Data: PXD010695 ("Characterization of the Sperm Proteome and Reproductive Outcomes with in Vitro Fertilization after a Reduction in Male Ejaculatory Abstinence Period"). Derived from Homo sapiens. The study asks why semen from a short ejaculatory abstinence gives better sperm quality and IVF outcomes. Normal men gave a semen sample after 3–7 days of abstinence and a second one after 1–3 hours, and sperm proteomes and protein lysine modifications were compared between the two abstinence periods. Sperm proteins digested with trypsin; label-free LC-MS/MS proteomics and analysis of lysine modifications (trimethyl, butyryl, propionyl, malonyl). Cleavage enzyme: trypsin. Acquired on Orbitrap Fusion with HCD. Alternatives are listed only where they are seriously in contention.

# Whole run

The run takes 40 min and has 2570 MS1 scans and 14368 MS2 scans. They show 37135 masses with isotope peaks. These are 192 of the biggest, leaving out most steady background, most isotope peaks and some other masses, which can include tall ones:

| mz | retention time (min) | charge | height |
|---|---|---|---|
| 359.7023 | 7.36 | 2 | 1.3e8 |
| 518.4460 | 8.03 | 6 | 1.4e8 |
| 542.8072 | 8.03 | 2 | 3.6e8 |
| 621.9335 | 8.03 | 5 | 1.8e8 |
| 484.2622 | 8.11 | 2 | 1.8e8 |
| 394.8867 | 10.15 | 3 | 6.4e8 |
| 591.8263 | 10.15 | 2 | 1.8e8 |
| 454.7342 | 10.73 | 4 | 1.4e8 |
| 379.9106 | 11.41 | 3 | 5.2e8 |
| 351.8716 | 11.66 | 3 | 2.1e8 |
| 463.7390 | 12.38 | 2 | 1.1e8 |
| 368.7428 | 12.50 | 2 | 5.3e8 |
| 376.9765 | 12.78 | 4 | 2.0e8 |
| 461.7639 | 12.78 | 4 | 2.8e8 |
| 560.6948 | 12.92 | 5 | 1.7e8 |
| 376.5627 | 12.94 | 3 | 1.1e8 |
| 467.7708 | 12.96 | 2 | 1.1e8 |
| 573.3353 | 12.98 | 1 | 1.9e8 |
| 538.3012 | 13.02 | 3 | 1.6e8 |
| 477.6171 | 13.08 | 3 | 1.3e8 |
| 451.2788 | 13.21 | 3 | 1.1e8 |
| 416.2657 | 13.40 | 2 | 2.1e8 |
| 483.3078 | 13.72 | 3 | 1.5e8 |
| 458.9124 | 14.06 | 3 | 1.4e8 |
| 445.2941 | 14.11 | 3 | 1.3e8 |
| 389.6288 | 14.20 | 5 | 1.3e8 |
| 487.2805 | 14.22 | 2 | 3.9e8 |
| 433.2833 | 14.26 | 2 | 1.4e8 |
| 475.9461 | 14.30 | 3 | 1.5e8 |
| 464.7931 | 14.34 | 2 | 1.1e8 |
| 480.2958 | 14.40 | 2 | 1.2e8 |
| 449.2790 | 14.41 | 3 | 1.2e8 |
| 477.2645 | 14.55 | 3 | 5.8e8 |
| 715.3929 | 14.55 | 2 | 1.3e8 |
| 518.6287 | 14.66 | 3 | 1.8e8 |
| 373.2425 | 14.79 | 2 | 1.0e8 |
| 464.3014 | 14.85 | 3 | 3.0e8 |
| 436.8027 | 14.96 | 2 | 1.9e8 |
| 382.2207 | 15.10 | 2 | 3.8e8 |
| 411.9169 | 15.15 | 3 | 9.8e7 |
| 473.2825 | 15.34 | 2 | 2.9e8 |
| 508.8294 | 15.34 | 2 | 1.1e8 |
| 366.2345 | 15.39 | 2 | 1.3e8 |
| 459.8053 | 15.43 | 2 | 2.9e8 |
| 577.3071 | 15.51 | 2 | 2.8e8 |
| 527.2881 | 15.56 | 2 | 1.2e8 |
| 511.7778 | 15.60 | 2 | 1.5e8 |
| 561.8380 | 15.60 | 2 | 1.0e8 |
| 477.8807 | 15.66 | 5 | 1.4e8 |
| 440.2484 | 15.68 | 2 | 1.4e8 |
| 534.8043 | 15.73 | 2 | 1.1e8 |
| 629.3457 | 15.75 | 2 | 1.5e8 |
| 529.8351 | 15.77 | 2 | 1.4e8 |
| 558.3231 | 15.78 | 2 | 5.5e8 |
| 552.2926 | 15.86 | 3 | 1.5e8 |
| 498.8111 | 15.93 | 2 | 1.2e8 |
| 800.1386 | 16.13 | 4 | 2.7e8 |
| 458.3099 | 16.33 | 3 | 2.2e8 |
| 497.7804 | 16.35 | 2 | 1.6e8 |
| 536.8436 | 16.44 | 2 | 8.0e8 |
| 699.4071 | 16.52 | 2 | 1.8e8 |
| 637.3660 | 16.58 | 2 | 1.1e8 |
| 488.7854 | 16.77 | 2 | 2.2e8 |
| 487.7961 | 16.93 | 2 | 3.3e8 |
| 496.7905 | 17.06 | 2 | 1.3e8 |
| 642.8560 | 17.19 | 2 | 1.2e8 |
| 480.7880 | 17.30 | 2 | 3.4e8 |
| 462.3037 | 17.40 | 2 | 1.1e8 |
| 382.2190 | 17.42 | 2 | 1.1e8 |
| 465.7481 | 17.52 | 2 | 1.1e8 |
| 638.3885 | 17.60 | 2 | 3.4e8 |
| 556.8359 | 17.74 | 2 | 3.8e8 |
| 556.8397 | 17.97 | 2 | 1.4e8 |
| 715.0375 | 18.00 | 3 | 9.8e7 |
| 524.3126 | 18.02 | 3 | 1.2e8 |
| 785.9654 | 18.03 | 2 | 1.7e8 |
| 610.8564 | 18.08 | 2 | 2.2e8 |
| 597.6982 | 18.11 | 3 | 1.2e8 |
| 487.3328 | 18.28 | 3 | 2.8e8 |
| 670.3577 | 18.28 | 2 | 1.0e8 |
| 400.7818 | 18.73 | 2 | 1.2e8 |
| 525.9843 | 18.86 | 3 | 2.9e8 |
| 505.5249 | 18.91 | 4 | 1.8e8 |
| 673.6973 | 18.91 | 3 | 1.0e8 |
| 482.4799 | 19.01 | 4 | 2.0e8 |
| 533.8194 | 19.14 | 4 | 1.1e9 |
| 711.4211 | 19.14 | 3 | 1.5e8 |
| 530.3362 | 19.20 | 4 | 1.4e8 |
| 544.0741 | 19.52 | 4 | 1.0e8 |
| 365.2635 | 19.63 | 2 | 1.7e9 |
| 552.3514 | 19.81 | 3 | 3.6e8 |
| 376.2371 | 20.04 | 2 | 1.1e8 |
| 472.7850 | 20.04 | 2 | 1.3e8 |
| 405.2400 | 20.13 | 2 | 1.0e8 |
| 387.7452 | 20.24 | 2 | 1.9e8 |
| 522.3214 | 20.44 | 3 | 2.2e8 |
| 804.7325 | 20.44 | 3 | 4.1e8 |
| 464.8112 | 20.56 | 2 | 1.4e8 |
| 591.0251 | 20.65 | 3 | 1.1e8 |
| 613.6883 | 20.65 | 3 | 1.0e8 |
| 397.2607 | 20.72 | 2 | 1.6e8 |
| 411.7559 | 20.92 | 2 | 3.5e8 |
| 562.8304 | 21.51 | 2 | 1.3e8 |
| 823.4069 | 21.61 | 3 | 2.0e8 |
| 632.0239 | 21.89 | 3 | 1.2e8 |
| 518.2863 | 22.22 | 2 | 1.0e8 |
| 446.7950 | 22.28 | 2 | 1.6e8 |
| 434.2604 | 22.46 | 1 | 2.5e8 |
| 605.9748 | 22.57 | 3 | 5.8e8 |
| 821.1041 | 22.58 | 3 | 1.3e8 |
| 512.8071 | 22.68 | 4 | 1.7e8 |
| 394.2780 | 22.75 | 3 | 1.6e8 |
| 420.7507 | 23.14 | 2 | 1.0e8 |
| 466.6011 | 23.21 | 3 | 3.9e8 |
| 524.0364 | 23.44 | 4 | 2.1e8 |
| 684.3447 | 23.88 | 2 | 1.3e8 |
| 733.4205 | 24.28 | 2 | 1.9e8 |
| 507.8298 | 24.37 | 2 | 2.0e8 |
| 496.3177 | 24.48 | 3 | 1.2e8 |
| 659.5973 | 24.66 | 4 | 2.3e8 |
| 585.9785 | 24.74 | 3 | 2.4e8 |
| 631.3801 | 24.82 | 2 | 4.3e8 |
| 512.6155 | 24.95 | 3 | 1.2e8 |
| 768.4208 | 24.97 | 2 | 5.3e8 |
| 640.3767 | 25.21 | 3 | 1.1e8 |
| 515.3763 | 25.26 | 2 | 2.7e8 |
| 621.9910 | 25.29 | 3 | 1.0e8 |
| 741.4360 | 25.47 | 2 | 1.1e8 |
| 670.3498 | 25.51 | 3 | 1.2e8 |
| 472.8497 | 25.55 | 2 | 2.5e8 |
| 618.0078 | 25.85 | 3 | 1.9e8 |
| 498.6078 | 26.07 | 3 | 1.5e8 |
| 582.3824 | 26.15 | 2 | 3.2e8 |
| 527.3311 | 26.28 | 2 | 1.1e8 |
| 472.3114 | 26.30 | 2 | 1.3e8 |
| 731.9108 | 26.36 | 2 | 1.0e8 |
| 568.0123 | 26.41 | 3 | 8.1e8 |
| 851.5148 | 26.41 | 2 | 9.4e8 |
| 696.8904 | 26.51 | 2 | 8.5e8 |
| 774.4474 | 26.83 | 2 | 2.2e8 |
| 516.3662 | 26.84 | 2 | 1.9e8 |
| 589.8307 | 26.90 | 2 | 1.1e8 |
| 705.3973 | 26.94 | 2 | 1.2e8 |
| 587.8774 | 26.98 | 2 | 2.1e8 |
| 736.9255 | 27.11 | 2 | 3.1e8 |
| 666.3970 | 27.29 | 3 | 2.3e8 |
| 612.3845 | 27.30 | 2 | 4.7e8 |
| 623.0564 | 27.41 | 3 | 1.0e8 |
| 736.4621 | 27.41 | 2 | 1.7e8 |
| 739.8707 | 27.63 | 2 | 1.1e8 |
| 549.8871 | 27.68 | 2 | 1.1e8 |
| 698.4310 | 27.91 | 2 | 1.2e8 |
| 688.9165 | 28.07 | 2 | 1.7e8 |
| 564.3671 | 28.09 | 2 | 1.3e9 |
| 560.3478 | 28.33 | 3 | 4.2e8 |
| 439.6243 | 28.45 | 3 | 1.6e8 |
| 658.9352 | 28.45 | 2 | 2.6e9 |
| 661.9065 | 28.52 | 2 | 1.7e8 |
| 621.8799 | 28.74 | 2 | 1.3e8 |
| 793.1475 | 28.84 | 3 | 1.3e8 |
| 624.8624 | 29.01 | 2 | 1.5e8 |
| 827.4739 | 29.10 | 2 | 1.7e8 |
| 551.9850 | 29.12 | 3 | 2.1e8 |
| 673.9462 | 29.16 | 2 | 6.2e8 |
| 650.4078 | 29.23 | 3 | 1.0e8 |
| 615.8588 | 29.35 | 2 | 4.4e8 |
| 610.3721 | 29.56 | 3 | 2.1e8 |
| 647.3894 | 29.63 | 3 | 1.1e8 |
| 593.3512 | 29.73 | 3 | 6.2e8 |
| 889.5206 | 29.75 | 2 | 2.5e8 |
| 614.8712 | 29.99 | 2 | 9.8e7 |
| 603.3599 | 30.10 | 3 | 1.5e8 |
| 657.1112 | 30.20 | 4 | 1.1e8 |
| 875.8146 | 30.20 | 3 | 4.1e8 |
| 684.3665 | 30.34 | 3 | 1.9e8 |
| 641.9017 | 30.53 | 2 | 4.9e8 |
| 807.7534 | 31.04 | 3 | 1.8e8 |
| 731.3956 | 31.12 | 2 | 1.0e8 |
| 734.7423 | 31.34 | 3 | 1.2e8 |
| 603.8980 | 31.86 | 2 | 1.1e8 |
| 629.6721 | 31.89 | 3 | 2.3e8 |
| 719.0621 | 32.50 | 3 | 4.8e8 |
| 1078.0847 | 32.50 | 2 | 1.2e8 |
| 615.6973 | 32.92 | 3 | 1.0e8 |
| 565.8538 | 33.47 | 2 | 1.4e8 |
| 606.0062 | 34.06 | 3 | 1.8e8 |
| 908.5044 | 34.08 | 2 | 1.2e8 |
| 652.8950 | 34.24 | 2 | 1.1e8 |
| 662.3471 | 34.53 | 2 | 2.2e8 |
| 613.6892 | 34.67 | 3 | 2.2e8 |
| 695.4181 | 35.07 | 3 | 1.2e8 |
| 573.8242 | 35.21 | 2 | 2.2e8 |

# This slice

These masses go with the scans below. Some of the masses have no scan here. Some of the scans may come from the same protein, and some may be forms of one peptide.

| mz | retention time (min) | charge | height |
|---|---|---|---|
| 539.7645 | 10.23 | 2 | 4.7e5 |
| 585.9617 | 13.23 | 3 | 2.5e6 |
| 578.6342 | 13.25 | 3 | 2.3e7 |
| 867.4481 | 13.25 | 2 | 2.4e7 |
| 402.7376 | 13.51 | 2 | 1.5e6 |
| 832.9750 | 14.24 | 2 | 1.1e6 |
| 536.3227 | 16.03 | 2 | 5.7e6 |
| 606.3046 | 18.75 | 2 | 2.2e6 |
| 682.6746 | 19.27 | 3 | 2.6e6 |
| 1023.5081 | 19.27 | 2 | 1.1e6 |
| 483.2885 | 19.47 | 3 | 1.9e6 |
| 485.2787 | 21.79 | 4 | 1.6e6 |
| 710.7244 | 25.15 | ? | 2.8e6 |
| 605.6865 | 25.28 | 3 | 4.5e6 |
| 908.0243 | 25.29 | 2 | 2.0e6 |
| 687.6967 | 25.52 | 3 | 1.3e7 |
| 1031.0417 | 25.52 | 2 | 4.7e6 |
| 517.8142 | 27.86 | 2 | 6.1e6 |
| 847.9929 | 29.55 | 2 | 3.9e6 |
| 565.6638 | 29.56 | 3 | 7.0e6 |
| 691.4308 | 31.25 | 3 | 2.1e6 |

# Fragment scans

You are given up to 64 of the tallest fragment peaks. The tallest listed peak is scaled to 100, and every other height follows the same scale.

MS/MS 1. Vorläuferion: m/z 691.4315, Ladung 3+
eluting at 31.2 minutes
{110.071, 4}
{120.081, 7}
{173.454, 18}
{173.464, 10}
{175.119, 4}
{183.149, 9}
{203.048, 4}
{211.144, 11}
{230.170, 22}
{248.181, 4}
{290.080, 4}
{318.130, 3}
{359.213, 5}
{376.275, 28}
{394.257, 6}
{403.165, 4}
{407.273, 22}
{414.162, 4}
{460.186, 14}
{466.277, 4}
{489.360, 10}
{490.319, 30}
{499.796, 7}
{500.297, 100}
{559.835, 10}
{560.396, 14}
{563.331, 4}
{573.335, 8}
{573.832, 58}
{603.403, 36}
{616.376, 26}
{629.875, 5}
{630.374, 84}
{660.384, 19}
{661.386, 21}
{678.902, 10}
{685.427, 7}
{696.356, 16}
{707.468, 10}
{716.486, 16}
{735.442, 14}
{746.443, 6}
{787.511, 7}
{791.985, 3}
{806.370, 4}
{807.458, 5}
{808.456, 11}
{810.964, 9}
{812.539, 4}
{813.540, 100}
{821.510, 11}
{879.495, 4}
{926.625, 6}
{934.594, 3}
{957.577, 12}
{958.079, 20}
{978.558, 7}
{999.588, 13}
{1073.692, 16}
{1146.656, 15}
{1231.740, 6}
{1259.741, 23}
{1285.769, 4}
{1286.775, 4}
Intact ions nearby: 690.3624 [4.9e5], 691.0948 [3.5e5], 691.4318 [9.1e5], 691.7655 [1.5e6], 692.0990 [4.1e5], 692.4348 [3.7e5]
Peak assignments: immonium F = 120.08 | internal LP-28 = 183.15 | internal LP = 211.14 | whole tag = 230.17 | b1 = 359.21 | y1 = 376.28 | b3(2+) = 394.26 | y5(2+) = 407.27 | y2 = 490.32 | b5(2+) = 500.30 | b6(2+) = 573.83 | y3 = 603.40 | b7(2+) = 630.37 | b8(2+) = 678.90 | prec-18(3+) = 685.43 | y4 = 716.49 | b9(2+) = 735.44 | b3 = 787.51 | b10(2+) = 791.99 | y5 = 813.54 | y6 = 926.63 | b5 = 999.59 | y7 = 1073.69 | b6 = 1146.66 | a7 = 1231.74 | b7 = 1259.74 | y9 = 1285.77 | y9 M+1 = 1286.78
Sequences that fit:
  [TMT6plex]-EK[TMT6plex]APDFLPLLNK[TMT6plex] (confidence 99%)

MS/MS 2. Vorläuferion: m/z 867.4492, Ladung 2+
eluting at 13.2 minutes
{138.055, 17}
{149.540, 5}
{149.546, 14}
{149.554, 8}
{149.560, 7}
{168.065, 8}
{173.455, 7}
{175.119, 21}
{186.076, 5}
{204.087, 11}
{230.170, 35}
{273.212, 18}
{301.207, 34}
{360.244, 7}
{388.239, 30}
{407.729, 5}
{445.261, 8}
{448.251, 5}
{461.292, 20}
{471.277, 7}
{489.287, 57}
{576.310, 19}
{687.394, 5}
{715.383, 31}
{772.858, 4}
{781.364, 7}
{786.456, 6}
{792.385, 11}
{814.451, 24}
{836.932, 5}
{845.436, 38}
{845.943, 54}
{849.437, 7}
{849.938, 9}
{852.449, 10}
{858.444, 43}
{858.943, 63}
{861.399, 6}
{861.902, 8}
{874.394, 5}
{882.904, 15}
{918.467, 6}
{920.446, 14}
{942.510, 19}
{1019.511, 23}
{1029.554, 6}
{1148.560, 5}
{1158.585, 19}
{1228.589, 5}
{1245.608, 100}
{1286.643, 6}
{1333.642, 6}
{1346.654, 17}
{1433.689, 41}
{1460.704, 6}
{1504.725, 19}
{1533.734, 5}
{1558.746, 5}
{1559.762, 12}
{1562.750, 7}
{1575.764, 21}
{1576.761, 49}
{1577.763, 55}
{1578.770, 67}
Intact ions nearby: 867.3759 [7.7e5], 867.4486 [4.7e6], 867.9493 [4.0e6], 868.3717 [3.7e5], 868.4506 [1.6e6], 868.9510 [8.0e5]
Peak assignments: y1 = 175.12 | whole tag = 230.17 | a1 = 273.21 | b1 = 301.21 | a2 = 360.24 | b2 = 388.24 | y4 = 448.25 | a3 = 461.29 | b3-18 = 471.28 | b3 = 489.29 | y5 = 576.31 | b5 = 715.38 | a6 = 786.46 | y7 = 792.39 | b6 = 814.45 | prec-18(2+) = 858.44 | prec-18(2+) M+1 = 858.94 | y8 = 920.45 | b7 = 942.51 | y9 = 1019.51 | y10 = 1148.56 | b9 = 1158.59 | y11-17 = 1228.59 | y11 = 1245.61 | b10 = 1286.64 | y12 = 1346.65 | y13 = 1433.69 | b12 = 1460.70 | b13 = 1559.76
Sequences that fit:
  [TMT6plex]-ASTPEVQSEQSSVR (confidence 99%)

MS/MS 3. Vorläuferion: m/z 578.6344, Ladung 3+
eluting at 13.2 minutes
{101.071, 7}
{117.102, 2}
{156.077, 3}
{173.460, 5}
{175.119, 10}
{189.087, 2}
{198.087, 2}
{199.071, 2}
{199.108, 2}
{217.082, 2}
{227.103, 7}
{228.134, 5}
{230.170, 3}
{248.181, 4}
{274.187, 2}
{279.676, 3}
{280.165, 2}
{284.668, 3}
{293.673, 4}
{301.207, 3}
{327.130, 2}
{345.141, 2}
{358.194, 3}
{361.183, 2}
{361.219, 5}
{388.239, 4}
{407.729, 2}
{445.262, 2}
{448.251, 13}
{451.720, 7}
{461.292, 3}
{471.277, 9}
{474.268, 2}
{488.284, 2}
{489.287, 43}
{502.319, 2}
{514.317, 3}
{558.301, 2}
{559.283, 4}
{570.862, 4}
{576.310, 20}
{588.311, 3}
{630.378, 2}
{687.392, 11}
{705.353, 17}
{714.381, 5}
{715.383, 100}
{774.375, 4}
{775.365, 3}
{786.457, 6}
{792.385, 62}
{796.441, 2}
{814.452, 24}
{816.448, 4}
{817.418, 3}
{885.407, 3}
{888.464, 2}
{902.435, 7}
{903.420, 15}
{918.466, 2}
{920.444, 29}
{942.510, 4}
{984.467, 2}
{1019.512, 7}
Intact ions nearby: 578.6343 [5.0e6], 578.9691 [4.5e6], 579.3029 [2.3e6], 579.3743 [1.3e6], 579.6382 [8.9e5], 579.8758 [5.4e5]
Same neutral mass as scan 2, at another charge and at about the same time. The peaks in common include scan 2's b6, b7, y1, y4, y5, y7, y8 and y9.
Peak assignments: immonium Q = 101.07 | y1 = 175.12 | internal ST = 189.09 | internal SE-18 = 199.07 | internal TP = 199.11 | internal SE = 217.08 | internal PE = 227.10 | internal VQ = 228.13 | whole tag = 230.17 | y2 = 274.19 | b1 = 301.21 | internal QSE-18 = 327.13 | internal QSE = 345.14 | y3 = 361.22 | b2 = 388.24 | y4 = 448.25 | y8-18(2+) = 451.72 | a3 = 461.29 | b3-18 = 471.28 | b3 = 489.29 | y5-18 = 558.30 | y5-17 = 559.28 | y5 = 576.31 | a5 = 687.39 | y6 = 705.35 | b5 = 715.38 | y7-18 = 774.38 | y7-17 = 775.37 | a6 = 786.46 | y7 = 792.39 | b6-18 = 796.44 | b6 = 814.45 | y8-18 = 902.44 | y8-17 = 903.42 | y8 = 920.44 | b7 = 942.51 | y9 = 1019.51
Sequences that fit:
  [TMT6plex]-ASTPEVQSEQSSVR (confidence 99%)

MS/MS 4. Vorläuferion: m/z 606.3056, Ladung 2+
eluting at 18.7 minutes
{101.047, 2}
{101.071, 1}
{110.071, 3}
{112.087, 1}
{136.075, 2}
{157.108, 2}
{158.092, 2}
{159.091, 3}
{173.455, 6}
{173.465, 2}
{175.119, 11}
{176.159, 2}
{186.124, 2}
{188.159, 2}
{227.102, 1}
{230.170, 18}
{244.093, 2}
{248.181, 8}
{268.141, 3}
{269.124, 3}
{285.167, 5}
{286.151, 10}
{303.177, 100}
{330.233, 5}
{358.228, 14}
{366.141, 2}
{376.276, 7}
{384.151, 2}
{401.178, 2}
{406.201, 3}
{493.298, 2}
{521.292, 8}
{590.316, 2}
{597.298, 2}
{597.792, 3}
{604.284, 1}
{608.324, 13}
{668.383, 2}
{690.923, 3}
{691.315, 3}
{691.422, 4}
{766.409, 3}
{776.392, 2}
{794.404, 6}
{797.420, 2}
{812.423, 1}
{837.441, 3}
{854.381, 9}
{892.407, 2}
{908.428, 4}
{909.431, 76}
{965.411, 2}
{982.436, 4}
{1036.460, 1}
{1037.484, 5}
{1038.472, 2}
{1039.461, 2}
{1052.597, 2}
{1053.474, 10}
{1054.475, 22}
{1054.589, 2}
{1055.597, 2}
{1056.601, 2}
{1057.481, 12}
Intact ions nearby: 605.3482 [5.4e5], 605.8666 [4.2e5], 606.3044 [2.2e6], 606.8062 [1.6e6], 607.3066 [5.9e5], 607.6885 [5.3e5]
Peak assignments: immonium Q = 101.07 | immonium R-17 = 112.09 | immonium Y = 136.08 | y1-18 = 157.11 | y1-17 = 158.09 | immonium W = 159.09 | y1 = 175.12 | whole tag = 230.17 | internal DQ = 244.09 | y2-18 = 285.17 | y2-17 = 286.15 | y2 = 303.18 | a1 = 330.23 | b1 = 358.23 | y3-17 = 401.18 | a2 = 493.30 | b2 = 521.29 | b3-18 = 590.32 | prec-18(2+) = 597.30 | prec-17(2+) = 597.79 | y4 = 604.28 | b3 = 608.32 | y5 = 691.32 | a4 = 766.41 | b4-18 = 776.39 | b4 = 794.40 | y6 = 854.38 | b5-17 = 892.41 | b5 = 909.43 | b6 = 1037.48
Sequences that fit:
  [TMT6plex]-QYSWDQR (confidence 99%)

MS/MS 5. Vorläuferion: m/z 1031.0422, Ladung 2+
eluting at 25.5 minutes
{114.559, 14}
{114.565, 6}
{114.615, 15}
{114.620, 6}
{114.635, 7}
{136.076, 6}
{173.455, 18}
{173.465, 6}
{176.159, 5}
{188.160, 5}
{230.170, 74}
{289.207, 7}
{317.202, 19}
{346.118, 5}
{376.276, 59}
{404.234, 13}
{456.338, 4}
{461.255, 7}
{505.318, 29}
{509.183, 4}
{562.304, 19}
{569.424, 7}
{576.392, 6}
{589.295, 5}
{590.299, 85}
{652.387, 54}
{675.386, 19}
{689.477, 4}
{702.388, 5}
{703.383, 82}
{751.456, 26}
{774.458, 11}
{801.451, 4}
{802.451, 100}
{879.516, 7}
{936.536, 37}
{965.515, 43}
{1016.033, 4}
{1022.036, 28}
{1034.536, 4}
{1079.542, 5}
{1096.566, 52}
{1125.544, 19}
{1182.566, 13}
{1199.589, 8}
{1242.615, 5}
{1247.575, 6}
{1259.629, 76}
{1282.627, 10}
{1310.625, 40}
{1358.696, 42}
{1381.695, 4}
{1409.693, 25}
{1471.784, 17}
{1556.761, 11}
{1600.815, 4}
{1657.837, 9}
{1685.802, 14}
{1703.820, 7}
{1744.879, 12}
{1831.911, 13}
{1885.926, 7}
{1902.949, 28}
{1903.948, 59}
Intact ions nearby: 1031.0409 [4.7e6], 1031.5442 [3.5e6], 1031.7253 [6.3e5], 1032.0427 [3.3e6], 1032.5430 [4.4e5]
Peak assignments: immonium Y = 136.08 | whole tag = 230.17 | a1 = 289.21 | b1 = 317.20 | internal C[Carbamidomethyl]GQ = 346.12 | y1 = 376.28 | b2 = 404.23 | b3 = 461.26 | y2 = 505.32 | internal YC[Carbamidomethyl]GQ = 509.18 | a4 = 562.30 | b4 = 590.30 | y3 = 652.39 | a5 = 675.39 | b5 = 703.38 | y4 = 751.46 | a6 = 774.46 | b6 = 802.45 | y5 = 879.52 | y6 = 936.54 | b7 = 965.52 | prec-18(2+) = 1022.04 | y7-17 = 1079.54 | y7 = 1096.57 | b8 = 1125.54 | b9 = 1182.57 | y8 = 1259.63 | a10 = 1282.63 | b10 = 1310.63 | y9 = 1358.70 | a11 = 1381.70 | b11 = 1409.69 | y10 = 1471.78 | b12 = 1556.76 | y11 = 1600.82 | y12 = 1657.84 | b13 = 1685.80 | y13 = 1744.88
Sequences that fit:
  [TMT6plex]-SSGEIVYC[Carbamidomethyl]GQVFEK[TMT6plex] (confidence 99%)

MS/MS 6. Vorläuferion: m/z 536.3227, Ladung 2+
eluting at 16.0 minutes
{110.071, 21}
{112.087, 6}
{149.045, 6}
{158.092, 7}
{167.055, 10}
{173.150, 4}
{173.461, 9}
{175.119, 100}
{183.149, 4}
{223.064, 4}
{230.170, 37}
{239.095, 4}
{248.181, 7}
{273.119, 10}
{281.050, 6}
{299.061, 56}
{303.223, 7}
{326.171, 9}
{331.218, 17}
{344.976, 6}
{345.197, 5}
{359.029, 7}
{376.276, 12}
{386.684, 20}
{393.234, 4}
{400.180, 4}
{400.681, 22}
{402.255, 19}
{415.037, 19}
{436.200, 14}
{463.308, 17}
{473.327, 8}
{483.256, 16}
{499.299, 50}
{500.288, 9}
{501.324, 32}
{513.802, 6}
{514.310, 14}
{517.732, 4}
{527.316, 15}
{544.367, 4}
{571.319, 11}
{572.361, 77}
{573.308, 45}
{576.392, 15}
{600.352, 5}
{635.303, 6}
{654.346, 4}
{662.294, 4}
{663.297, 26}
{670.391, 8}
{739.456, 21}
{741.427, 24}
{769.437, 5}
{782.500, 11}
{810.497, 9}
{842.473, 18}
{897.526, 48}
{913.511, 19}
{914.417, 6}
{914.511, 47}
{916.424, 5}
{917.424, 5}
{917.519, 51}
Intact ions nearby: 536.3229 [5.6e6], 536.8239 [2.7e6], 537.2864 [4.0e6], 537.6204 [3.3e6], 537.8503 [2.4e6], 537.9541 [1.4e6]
Peak assignments: immonium R-17 = 112.09 | y1-17 = 158.09 | y1 = 175.12 | whole tag = 230.17 | y2-17 = 273.12 | a1 = 303.22 | internal PLD = 326.17 | b1 = 331.22 | b2 = 402.26 | a3 = 473.33 | y4-17 = 483.26 | y4 = 500.29 | b3 = 501.32 | prec-18(2+) = 527.32 | a4 = 544.37 | y5 = 571.32 | b4 = 572.36 | y6 = 670.39 | y7 = 741.43 | b6 = 782.50 | b7 = 897.53
Sequences that fit:
  [TMT6plex]-TAVAPLDR (confidence 99%)

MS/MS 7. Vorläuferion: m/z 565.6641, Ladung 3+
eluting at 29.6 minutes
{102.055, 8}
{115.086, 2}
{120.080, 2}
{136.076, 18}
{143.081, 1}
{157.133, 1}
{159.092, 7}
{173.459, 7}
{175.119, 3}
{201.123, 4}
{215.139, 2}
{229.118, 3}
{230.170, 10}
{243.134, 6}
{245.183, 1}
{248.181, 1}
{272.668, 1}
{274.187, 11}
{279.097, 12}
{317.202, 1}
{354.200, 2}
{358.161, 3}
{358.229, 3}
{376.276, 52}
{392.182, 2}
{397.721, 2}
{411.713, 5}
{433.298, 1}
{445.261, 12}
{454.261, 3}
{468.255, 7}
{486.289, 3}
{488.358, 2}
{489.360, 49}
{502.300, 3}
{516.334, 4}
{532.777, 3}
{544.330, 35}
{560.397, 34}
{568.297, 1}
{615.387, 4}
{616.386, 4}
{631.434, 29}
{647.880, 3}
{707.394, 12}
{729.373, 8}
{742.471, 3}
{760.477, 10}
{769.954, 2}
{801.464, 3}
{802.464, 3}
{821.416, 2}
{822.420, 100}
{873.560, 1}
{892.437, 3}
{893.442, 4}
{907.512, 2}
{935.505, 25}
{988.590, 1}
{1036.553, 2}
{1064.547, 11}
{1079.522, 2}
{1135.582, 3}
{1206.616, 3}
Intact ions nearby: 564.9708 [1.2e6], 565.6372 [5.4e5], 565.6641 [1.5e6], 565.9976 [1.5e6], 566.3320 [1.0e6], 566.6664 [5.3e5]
Peak assignments: immonium E = 102.06 | internal AA-28 = 115.09 | immonium Y = 136.08 | internal AA = 143.08 | internal DL-28 = 201.12 | internal LE-28 = 215.14 | internal DL = 229.12 | whole tag = 230.17 | internal LE = 243.13 | y2(2+) = 245.18 | internal YD = 279.10 | b1 = 317.20 | internal DLE = 358.16 | y1 = 376.28 | internal YDL = 392.18 | b2 = 445.26 | y7-17(2+) = 486.29 | y2 = 489.36 | a3 = 516.33 | b3 = 544.33 | y3 = 560.40 | y4 = 631.43 | b4 = 707.39 | y5-18 = 742.47 | y5 = 760.48 | b5 = 822.42 | y6 = 873.56 | a6 = 907.51 | b6 = 935.51 | y7 = 988.59 | a7 = 1036.55 | b7 = 1064.55 | b8 = 1135.58 | b9 = 1206.62
Sequences that fit:
  [TMT6plex]-SQVYDLEAALK[TMT6plex] (confidence 99%)
Likely also present: [TMT6plex]-QQQDYWLIDVR, 3+, precursor 564.97. Ions: y1 = 175.12 | y2 = 274.19 | y4 = 502.30 | y5 = 615.39 | b4 = 729.37 | y6 = 801.46 | b5 = 892.44

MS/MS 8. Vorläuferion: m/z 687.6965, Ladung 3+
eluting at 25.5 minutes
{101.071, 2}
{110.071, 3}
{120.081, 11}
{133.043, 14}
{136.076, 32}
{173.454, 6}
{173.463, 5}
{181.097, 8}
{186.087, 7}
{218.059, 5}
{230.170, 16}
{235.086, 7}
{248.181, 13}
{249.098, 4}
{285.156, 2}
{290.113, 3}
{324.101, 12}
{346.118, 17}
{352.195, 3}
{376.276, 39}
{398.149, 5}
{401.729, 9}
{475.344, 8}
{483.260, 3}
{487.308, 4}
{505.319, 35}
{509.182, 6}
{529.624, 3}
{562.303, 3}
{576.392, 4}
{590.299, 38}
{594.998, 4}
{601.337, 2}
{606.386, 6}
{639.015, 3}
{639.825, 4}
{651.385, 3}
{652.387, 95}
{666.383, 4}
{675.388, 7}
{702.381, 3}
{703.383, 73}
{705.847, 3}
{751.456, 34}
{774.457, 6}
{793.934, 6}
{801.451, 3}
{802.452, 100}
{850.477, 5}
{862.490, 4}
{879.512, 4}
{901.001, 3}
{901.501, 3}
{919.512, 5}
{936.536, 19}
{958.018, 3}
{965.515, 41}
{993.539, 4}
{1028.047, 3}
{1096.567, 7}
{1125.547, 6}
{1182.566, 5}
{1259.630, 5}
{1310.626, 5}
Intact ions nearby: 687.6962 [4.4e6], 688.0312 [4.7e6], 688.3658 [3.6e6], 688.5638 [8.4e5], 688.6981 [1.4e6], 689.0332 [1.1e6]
Same neutral mass as scan 5, at another charge and at about the same time. Shared peaks include that scan's y1, y2, y3, y4, y5, y6, y7 and y8.
Peak assignments: immonium Q = 101.07 | immonium F = 120.08 | immonium C(cam) = 133.04 | immonium Y = 136.08 | internal GQ = 186.09 | internal C[Carbamidomethyl]G = 218.06 | whole tag = 230.17 | internal GQV = 285.16 | internal YC[Carbamidomethyl] = 324.10 | internal C[Carbamidomethyl]GQ = 346.12 | y1 = 376.28 | y2-18 = 487.31 | y2 = 505.32 | internal YC[Carbamidomethyl]GQ = 509.18 | a4 = 562.30 | b4 = 590.30 | y3 = 652.39 | a5 = 675.39 | b5 = 703.38 | y4 = 751.46 | a6 = 774.46 | b6 = 802.45 | y5-17 = 862.49 | y5 = 879.51 | y6-17 = 919.51 | y6 = 936.54 | b7 = 965.52 | y7 = 1096.57 | b8 = 1125.55 | b9 = 1182.57 | y8 = 1259.63 | b10 = 1310.63
Sequences that fit:
  [TMT6plex]-SSGEIVYC[Carbamidomethyl]GQVFEK[TMT6plex] (confidence 99%)

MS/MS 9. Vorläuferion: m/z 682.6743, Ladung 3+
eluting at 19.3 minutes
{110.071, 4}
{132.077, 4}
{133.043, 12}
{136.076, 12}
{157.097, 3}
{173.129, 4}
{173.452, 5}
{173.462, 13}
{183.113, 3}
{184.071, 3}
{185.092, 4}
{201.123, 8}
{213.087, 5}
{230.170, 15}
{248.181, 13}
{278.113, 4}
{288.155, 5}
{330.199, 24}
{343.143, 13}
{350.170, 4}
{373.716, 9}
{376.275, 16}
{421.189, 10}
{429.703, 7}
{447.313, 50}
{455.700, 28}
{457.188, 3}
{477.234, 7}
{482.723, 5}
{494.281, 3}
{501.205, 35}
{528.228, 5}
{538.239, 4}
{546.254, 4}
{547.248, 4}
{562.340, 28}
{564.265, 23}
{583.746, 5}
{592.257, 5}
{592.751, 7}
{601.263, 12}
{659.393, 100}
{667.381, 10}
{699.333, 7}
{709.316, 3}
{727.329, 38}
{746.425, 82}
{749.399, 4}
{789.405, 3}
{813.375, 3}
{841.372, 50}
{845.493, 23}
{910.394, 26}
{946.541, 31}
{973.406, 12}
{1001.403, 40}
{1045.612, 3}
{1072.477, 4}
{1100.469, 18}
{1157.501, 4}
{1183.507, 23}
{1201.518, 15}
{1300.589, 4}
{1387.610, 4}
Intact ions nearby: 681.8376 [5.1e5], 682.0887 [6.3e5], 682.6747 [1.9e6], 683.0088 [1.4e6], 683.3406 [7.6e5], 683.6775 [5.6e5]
Peak assignments: immonium C(cam) = 133.04 | immonium Y = 136.08 | internal SP-28 = 157.10 | internal VT-28 = 173.13 | internal VT-18 = 183.11 | internal SP = 185.09 | internal VT = 201.12 | internal PD = 213.09 | whole tag = 230.17 | internal YN = 278.11 | internal TVS = 288.16 | y4(2+) = 330.20 | y5(2+) = 373.72 | y1 = 376.28 | y2 = 447.31 | b2 = 477.23 | b3-18 = 546.25 | y3 = 562.34 | b3 = 564.27 | y4 = 659.39 | a4 = 699.33 | b4-18 = 709.32 | b4 = 727.33 | y5 = 746.43 | a5 = 813.38 | b5 = 841.37 | y6 = 845.49 | y7 = 946.54 | a6 = 973.41 | b6 = 1001.40 | y8 = 1045.61 | a7 = 1072.48 | b7 = 1100.47 | b8-18 = 1183.51 | b8 = 1201.52 | b9 = 1300.59 | b10 = 1387.61
Sequences that fit:
  [TMT6plex]-SC[Carbamidomethyl]SYNC[Carbamidomethyl]VTVSPDAK[TMT6plex] (confidence 99%)

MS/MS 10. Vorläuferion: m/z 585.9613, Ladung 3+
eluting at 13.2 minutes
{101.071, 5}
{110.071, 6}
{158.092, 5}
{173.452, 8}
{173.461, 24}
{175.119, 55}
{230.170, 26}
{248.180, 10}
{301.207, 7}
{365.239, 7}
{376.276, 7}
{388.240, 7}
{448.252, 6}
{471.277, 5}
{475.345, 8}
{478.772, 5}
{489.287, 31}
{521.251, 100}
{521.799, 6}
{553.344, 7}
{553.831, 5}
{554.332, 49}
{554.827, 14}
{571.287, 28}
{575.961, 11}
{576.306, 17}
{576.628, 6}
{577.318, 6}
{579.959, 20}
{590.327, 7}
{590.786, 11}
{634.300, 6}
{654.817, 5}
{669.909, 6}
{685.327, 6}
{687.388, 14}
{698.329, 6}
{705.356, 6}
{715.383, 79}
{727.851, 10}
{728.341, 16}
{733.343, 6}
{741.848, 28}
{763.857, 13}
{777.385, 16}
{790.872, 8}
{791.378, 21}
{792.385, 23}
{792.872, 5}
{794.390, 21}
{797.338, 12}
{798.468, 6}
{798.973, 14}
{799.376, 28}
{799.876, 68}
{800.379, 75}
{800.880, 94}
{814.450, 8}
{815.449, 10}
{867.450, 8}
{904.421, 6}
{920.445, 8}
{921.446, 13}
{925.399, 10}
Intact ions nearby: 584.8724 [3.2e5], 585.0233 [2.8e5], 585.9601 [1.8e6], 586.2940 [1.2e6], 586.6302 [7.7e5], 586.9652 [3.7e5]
Peak assignments: no ion series assigned
Sequences that fit: unknown

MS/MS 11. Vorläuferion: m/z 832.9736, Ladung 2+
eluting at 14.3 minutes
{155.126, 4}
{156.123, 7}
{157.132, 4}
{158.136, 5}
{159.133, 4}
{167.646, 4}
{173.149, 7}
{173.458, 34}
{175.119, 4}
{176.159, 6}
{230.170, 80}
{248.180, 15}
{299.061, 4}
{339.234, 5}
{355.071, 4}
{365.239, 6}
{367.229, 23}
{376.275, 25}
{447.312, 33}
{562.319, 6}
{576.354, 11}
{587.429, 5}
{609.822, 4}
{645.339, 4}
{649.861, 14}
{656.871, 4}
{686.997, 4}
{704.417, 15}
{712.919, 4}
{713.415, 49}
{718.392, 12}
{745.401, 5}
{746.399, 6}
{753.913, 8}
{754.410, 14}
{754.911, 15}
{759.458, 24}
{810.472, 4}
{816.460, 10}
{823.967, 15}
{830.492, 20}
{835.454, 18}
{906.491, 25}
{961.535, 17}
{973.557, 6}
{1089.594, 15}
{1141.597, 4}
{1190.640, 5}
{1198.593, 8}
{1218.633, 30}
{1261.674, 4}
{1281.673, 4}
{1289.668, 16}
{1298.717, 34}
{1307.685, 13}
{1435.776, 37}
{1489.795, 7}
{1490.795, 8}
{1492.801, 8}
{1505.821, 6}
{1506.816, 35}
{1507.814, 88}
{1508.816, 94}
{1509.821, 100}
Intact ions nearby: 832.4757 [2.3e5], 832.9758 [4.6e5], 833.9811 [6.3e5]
Peak assignments: no ion series assigned
Sequences that fit: no reliable match

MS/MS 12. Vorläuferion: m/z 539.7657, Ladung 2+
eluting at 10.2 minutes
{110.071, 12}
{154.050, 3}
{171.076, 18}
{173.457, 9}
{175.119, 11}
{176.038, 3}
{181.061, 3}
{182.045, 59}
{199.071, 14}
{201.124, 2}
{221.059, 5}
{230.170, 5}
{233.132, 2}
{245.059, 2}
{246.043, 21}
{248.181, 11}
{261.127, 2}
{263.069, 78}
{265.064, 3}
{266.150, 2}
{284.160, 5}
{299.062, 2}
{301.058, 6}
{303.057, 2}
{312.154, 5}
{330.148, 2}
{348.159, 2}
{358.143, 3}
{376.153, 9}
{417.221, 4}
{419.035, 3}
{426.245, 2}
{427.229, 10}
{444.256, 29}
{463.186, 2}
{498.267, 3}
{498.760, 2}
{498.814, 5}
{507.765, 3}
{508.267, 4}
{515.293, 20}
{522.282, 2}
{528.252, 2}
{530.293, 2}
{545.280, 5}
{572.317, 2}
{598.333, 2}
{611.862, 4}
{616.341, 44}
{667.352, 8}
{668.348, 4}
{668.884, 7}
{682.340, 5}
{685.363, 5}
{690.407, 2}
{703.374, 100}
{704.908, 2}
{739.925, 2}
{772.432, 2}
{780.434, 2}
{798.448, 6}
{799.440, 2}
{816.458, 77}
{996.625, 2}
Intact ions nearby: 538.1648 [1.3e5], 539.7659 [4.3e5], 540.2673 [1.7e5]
Peak assignments: y1 = 175.12 | b2-64 = 199.07 | internal LS = 201.12 | internal M[Oxidation]L-28 = 233.13 | b2-18 = 245.06 | internal M[Oxidation]L = 261.13 | b2 = 263.07 | b3-64 = 312.15 | a3 = 348.16 | b3-18 = 358.14 | b3 = 376.15 | y4-18 = 426.25 | y4-17 = 427.23 | y4 = 444.26 | b4 = 463.19 | y5-17 = 498.27 | prec-64(2+) = 507.77 | y5 = 515.29 | y6-18 = 598.33 | y6 = 616.34 | y7-18 = 685.36 | y7 = 703.37 | y8-18 = 798.45 | y8 = 816.46
Sequences that fit:
  DM[Oxidation]LSTAPTAR (confidence 99%)

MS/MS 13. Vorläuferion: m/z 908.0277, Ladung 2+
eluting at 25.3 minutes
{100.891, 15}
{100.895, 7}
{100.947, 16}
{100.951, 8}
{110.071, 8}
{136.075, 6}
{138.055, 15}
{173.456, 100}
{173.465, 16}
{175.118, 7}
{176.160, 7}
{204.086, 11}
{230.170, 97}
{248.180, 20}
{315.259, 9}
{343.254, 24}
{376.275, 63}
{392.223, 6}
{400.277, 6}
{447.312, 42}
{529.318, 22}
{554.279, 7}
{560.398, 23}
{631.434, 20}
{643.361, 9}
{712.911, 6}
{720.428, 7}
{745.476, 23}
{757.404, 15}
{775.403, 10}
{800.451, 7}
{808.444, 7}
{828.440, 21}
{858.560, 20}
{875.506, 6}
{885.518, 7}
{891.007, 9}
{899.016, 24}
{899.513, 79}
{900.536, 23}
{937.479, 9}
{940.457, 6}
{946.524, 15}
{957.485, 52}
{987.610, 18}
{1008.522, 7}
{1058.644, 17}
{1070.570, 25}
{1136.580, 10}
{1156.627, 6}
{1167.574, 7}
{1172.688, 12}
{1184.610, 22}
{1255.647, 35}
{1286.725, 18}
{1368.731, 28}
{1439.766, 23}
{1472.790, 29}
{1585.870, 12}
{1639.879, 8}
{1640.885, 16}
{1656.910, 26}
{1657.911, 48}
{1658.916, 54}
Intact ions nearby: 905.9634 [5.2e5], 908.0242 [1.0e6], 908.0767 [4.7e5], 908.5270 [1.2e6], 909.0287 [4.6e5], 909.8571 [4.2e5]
Peak assignments: whole tag = 230.17 | a1 = 315.26 | b1 = 343.25 | y1 = 376.28 | b2 = 400.28 | y2 = 447.31 | b3 = 529.32 | y3 = 560.40 | y4 = 631.43 | b4 = 643.36 | y5 = 745.48 | b5 = 757.40 | a6 = 800.45 | b6 = 828.44 | y6 = 858.56 | prec-18(2+) = 899.02 | prec-17(2+) = 899.51 | b7-17 = 940.46 | b7 = 957.49 | y7 = 987.61 | y8 = 1058.64 | b8 = 1070.57 | b9-17 = 1167.57 | y9 = 1172.69 | b9 = 1184.61 | b10 = 1255.65 | y10 = 1286.73 | b11 = 1368.73 | b12 = 1439.77 | y12 = 1472.79
Sequences that fit:
  [TMT6plex]-LGENNAELNALAK[TMT6plex] (confidence 99%)

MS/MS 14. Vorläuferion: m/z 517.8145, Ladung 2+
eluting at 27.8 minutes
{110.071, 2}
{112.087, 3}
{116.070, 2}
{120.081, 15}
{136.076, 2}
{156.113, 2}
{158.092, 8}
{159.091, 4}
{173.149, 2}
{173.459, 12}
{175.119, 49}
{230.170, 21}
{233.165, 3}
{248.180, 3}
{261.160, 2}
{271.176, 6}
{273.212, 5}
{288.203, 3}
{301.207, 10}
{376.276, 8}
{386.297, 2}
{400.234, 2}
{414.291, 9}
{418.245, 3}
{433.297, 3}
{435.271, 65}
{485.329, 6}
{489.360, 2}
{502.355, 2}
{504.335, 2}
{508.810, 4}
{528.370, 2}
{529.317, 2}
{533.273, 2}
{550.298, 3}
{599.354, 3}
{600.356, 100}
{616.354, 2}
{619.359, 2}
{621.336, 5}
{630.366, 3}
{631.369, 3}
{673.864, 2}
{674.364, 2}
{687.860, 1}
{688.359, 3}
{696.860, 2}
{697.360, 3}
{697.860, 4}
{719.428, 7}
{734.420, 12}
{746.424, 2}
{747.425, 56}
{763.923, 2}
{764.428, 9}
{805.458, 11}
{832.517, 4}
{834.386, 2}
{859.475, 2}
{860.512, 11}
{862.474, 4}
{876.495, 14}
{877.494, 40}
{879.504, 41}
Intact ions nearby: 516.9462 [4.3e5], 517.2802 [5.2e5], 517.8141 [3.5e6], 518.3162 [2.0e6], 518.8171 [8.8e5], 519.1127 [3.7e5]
Peak assignments: immonium R-17 = 112.09 | immonium F = 120.08 | y1-17 = 158.09 | y1 = 175.12 | whole tag = 230.17 | internal FI-28 = 233.17 | internal FI = 261.16 | y2-17 = 271.18 | a1 = 273.21 | y2 = 288.20 | b1 = 301.21 | a2 = 386.30 | b2 = 414.29 | y3-17 = 418.25 | y3 = 435.27 | b3 = 485.33 | prec-18(2+) = 508.81 | y4-17 = 533.27 | y4 = 550.30 | b4 = 600.36 | y5 = 621.34 | a5 = 719.43 | y6 = 734.42 | b5 = 747.43 | a6 = 832.52 | b6 = 860.51
Sequences that fit:
  [TMT6plex]-ALADFIR (confidence 95%)

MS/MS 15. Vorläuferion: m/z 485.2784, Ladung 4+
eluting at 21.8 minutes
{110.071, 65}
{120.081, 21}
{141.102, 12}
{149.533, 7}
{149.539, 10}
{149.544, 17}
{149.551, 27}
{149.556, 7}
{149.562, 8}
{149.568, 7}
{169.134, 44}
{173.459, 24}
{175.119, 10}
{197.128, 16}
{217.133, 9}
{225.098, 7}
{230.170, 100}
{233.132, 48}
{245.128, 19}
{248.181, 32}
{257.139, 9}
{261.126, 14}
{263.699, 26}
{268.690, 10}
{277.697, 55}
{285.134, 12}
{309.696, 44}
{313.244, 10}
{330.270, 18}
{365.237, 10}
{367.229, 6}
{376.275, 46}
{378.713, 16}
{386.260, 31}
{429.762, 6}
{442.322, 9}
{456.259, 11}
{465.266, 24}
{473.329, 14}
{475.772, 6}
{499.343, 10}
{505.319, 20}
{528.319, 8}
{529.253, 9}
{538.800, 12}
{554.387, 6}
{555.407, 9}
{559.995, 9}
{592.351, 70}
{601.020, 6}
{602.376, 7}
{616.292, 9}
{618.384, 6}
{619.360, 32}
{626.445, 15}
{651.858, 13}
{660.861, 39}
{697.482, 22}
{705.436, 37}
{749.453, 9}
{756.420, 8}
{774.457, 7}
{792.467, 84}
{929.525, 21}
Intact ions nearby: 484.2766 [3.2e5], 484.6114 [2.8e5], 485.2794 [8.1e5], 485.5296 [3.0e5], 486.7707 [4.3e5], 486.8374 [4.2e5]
Peak assignments: immonium H = 110.07 | immonium F = 120.08 | b2-64 = 197.13 | internal PF-28 = 217.13 | internal HS = 225.10 | whole tag = 230.17 | a2 = 233.13 | internal PF = 245.13 | internal FH-28 = 257.14 | b2 = 261.13 | internal FH = 285.13 | b3(2+) = 309.70 | y1 = 376.28 | y6-18(2+) = 456.26 | y6(2+) = 465.27 | y2 = 505.32 | internal PFFH = 529.25 | y7(2+) = 538.80 | b3-64 = 554.39 | y10(3+) = 560.00 | y3 = 592.35 | b3 = 618.38 | y9-18(2+) = 651.86 | y9(2+) = 660.86 | y4 = 705.44 | internal K[TMT6plex]PFF = 749.45 | y5-18 = 774.46 | y5 = 792.47 | y6 = 929.53
Sequences that fit:
  M[Oxidation]IK[TMT6plex]PFFHSLSEK[TMT6plex] (confidence 99%)

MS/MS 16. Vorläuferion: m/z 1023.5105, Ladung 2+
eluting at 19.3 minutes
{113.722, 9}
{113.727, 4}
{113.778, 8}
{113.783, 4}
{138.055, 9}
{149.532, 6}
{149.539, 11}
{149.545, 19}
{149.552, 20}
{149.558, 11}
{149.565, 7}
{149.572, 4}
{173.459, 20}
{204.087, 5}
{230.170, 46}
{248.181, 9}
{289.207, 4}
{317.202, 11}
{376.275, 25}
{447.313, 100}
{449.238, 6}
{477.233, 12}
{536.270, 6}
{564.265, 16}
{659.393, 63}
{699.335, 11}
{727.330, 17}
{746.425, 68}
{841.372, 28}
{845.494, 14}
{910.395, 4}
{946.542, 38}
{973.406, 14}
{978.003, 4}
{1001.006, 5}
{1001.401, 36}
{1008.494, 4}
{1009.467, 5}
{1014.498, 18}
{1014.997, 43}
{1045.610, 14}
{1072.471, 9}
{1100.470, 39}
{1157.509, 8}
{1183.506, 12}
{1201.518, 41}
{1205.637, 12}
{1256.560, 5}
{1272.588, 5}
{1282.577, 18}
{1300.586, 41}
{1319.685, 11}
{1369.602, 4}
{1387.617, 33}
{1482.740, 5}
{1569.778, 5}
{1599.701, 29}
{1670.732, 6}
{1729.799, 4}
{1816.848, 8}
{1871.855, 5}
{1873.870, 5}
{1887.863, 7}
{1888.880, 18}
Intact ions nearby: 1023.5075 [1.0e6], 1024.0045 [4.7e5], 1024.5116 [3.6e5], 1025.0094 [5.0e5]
The same neutral mass as scan 9, at another charge and at about the same time. Shared peaks include scan 9's b10, y1, y2, y4, y5, y6, y7 and y8.
Peak assignments: whole tag = 230.17 | a1 = 289.21 | b1 = 317.20 | y1 = 376.28 | y2 = 447.31 | a2 = 449.24 | b2 = 477.23 | a3 = 536.27 | b3 = 564.27 | y4 = 659.39 | a4 = 699.34 | b4 = 727.33 | y5 = 746.43 | b5 = 841.37 | y6 = 845.49 | y7 = 946.54 | a6 = 973.41 | b6 = 1001.40 | prec-18(2+) = 1014.50 | prec-17(2+) = 1015.00 | y8 = 1045.61 | a7 = 1072.47 | b7 = 1100.47 | b8-18 = 1183.51 | b8 = 1201.52 | y9 = 1205.64 | a9 = 1272.59 | b9-18 = 1282.58 | b9 = 1300.59 | y10 = 1319.69 | b10-18 = 1369.60 | b10 = 1387.62 | y11 = 1482.74 | y12 = 1569.78 | b12 = 1599.70 | b13 = 1670.73 | y13 = 1729.80
Sequences that fit:
  [TMT6plex]-SC[Carbamidomethyl]SYNC[Carbamidomethyl]VTVSPDAK[TMT6plex] (confidence 99%)

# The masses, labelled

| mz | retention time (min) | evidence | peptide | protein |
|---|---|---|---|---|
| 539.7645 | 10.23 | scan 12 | DM[Oxidation]LSTAPTAR | CFAP57 |
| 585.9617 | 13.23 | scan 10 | no label | - |
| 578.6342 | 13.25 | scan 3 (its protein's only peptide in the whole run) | [TMT6plex]-ASTPEVQSEQSSVR | SPACA1 (rests on one peptide) |
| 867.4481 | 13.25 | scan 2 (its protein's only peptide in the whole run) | [TMT6plex]-ASTPEVQSEQSSVR | SPACA1 (rests on one peptide) |
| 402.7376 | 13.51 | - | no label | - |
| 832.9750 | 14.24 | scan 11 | no label | - |
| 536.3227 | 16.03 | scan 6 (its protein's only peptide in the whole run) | [TMT6plex]-TAVAPLDR | SLC25A42 (rests on one peptide) |
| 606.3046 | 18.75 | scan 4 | [TMT6plex]-QYSWDQR | RP2 |
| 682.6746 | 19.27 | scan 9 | [TMT6plex]-SC[Carbamidomethyl]SYNC[Carbamidomethyl]VTVSPDAK[TMT6plex] | CFAP57 |
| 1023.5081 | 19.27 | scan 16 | [TMT6plex]-SC[Carbamidomethyl]SYNC[Carbamidomethyl]VTVSPDAK[TMT6plex] | CFAP57 |
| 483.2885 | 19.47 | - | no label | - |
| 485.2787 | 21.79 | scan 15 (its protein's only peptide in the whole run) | M[Oxidation]IK[TMT6plex]PFFHSLSEK[TMT6plex] | TXN (rests on one peptide) |
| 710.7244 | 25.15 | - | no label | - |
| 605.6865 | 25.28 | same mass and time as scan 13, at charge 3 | [TMT6plex]-LGENNAELNALAK[TMT6plex] | CPB1 |
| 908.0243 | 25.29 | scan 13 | [TMT6plex]-LGENNAELNALAK[TMT6plex] | CPB1 |
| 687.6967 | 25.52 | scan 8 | [TMT6plex]-SSGEIVYC[Carbamidomethyl]GQVFEK[TMT6plex] | RPL18A |
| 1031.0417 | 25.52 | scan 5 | [TMT6plex]-SSGEIVYC[Carbamidomethyl]GQVFEK[TMT6plex] | RPL18A |
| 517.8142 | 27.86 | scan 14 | [TMT6plex]-ALADFIR | CPB1 (or a close relative) |
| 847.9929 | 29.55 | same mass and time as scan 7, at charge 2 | [TMT6plex]-SQVYDLEAALK[TMT6plex] | CFAP57 |
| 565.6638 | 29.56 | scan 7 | [TMT6plex]-SQVYDLEAALK[TMT6plex] | CFAP57 |
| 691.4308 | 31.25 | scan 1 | [TMT6plex]-EK[TMT6plex]APDFLPLLNK[TMT6plex] | RP2 |

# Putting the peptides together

- Scans 1 and 4: 2 peptides of Protein XRP2 (RP2, O75695). These scans cover residues 26-32 and 283-294 of its 350 residues.
- Scans 7, 9, 12 and 16: 3 peptides of Cilia- and flagella-associated protein 57 (CFAP57, Q96MR6). These scans cover residues 554-567, 1156-1166 and 1184-1193 of its 1250 residues.
- Scans 13 and 14: 2 peptides of Carboxypeptidase B (CPB1, P15086). These scans cover residues 285-291 and 320-332 of its 417 residues. 1 of the peptides could also come from a close relative.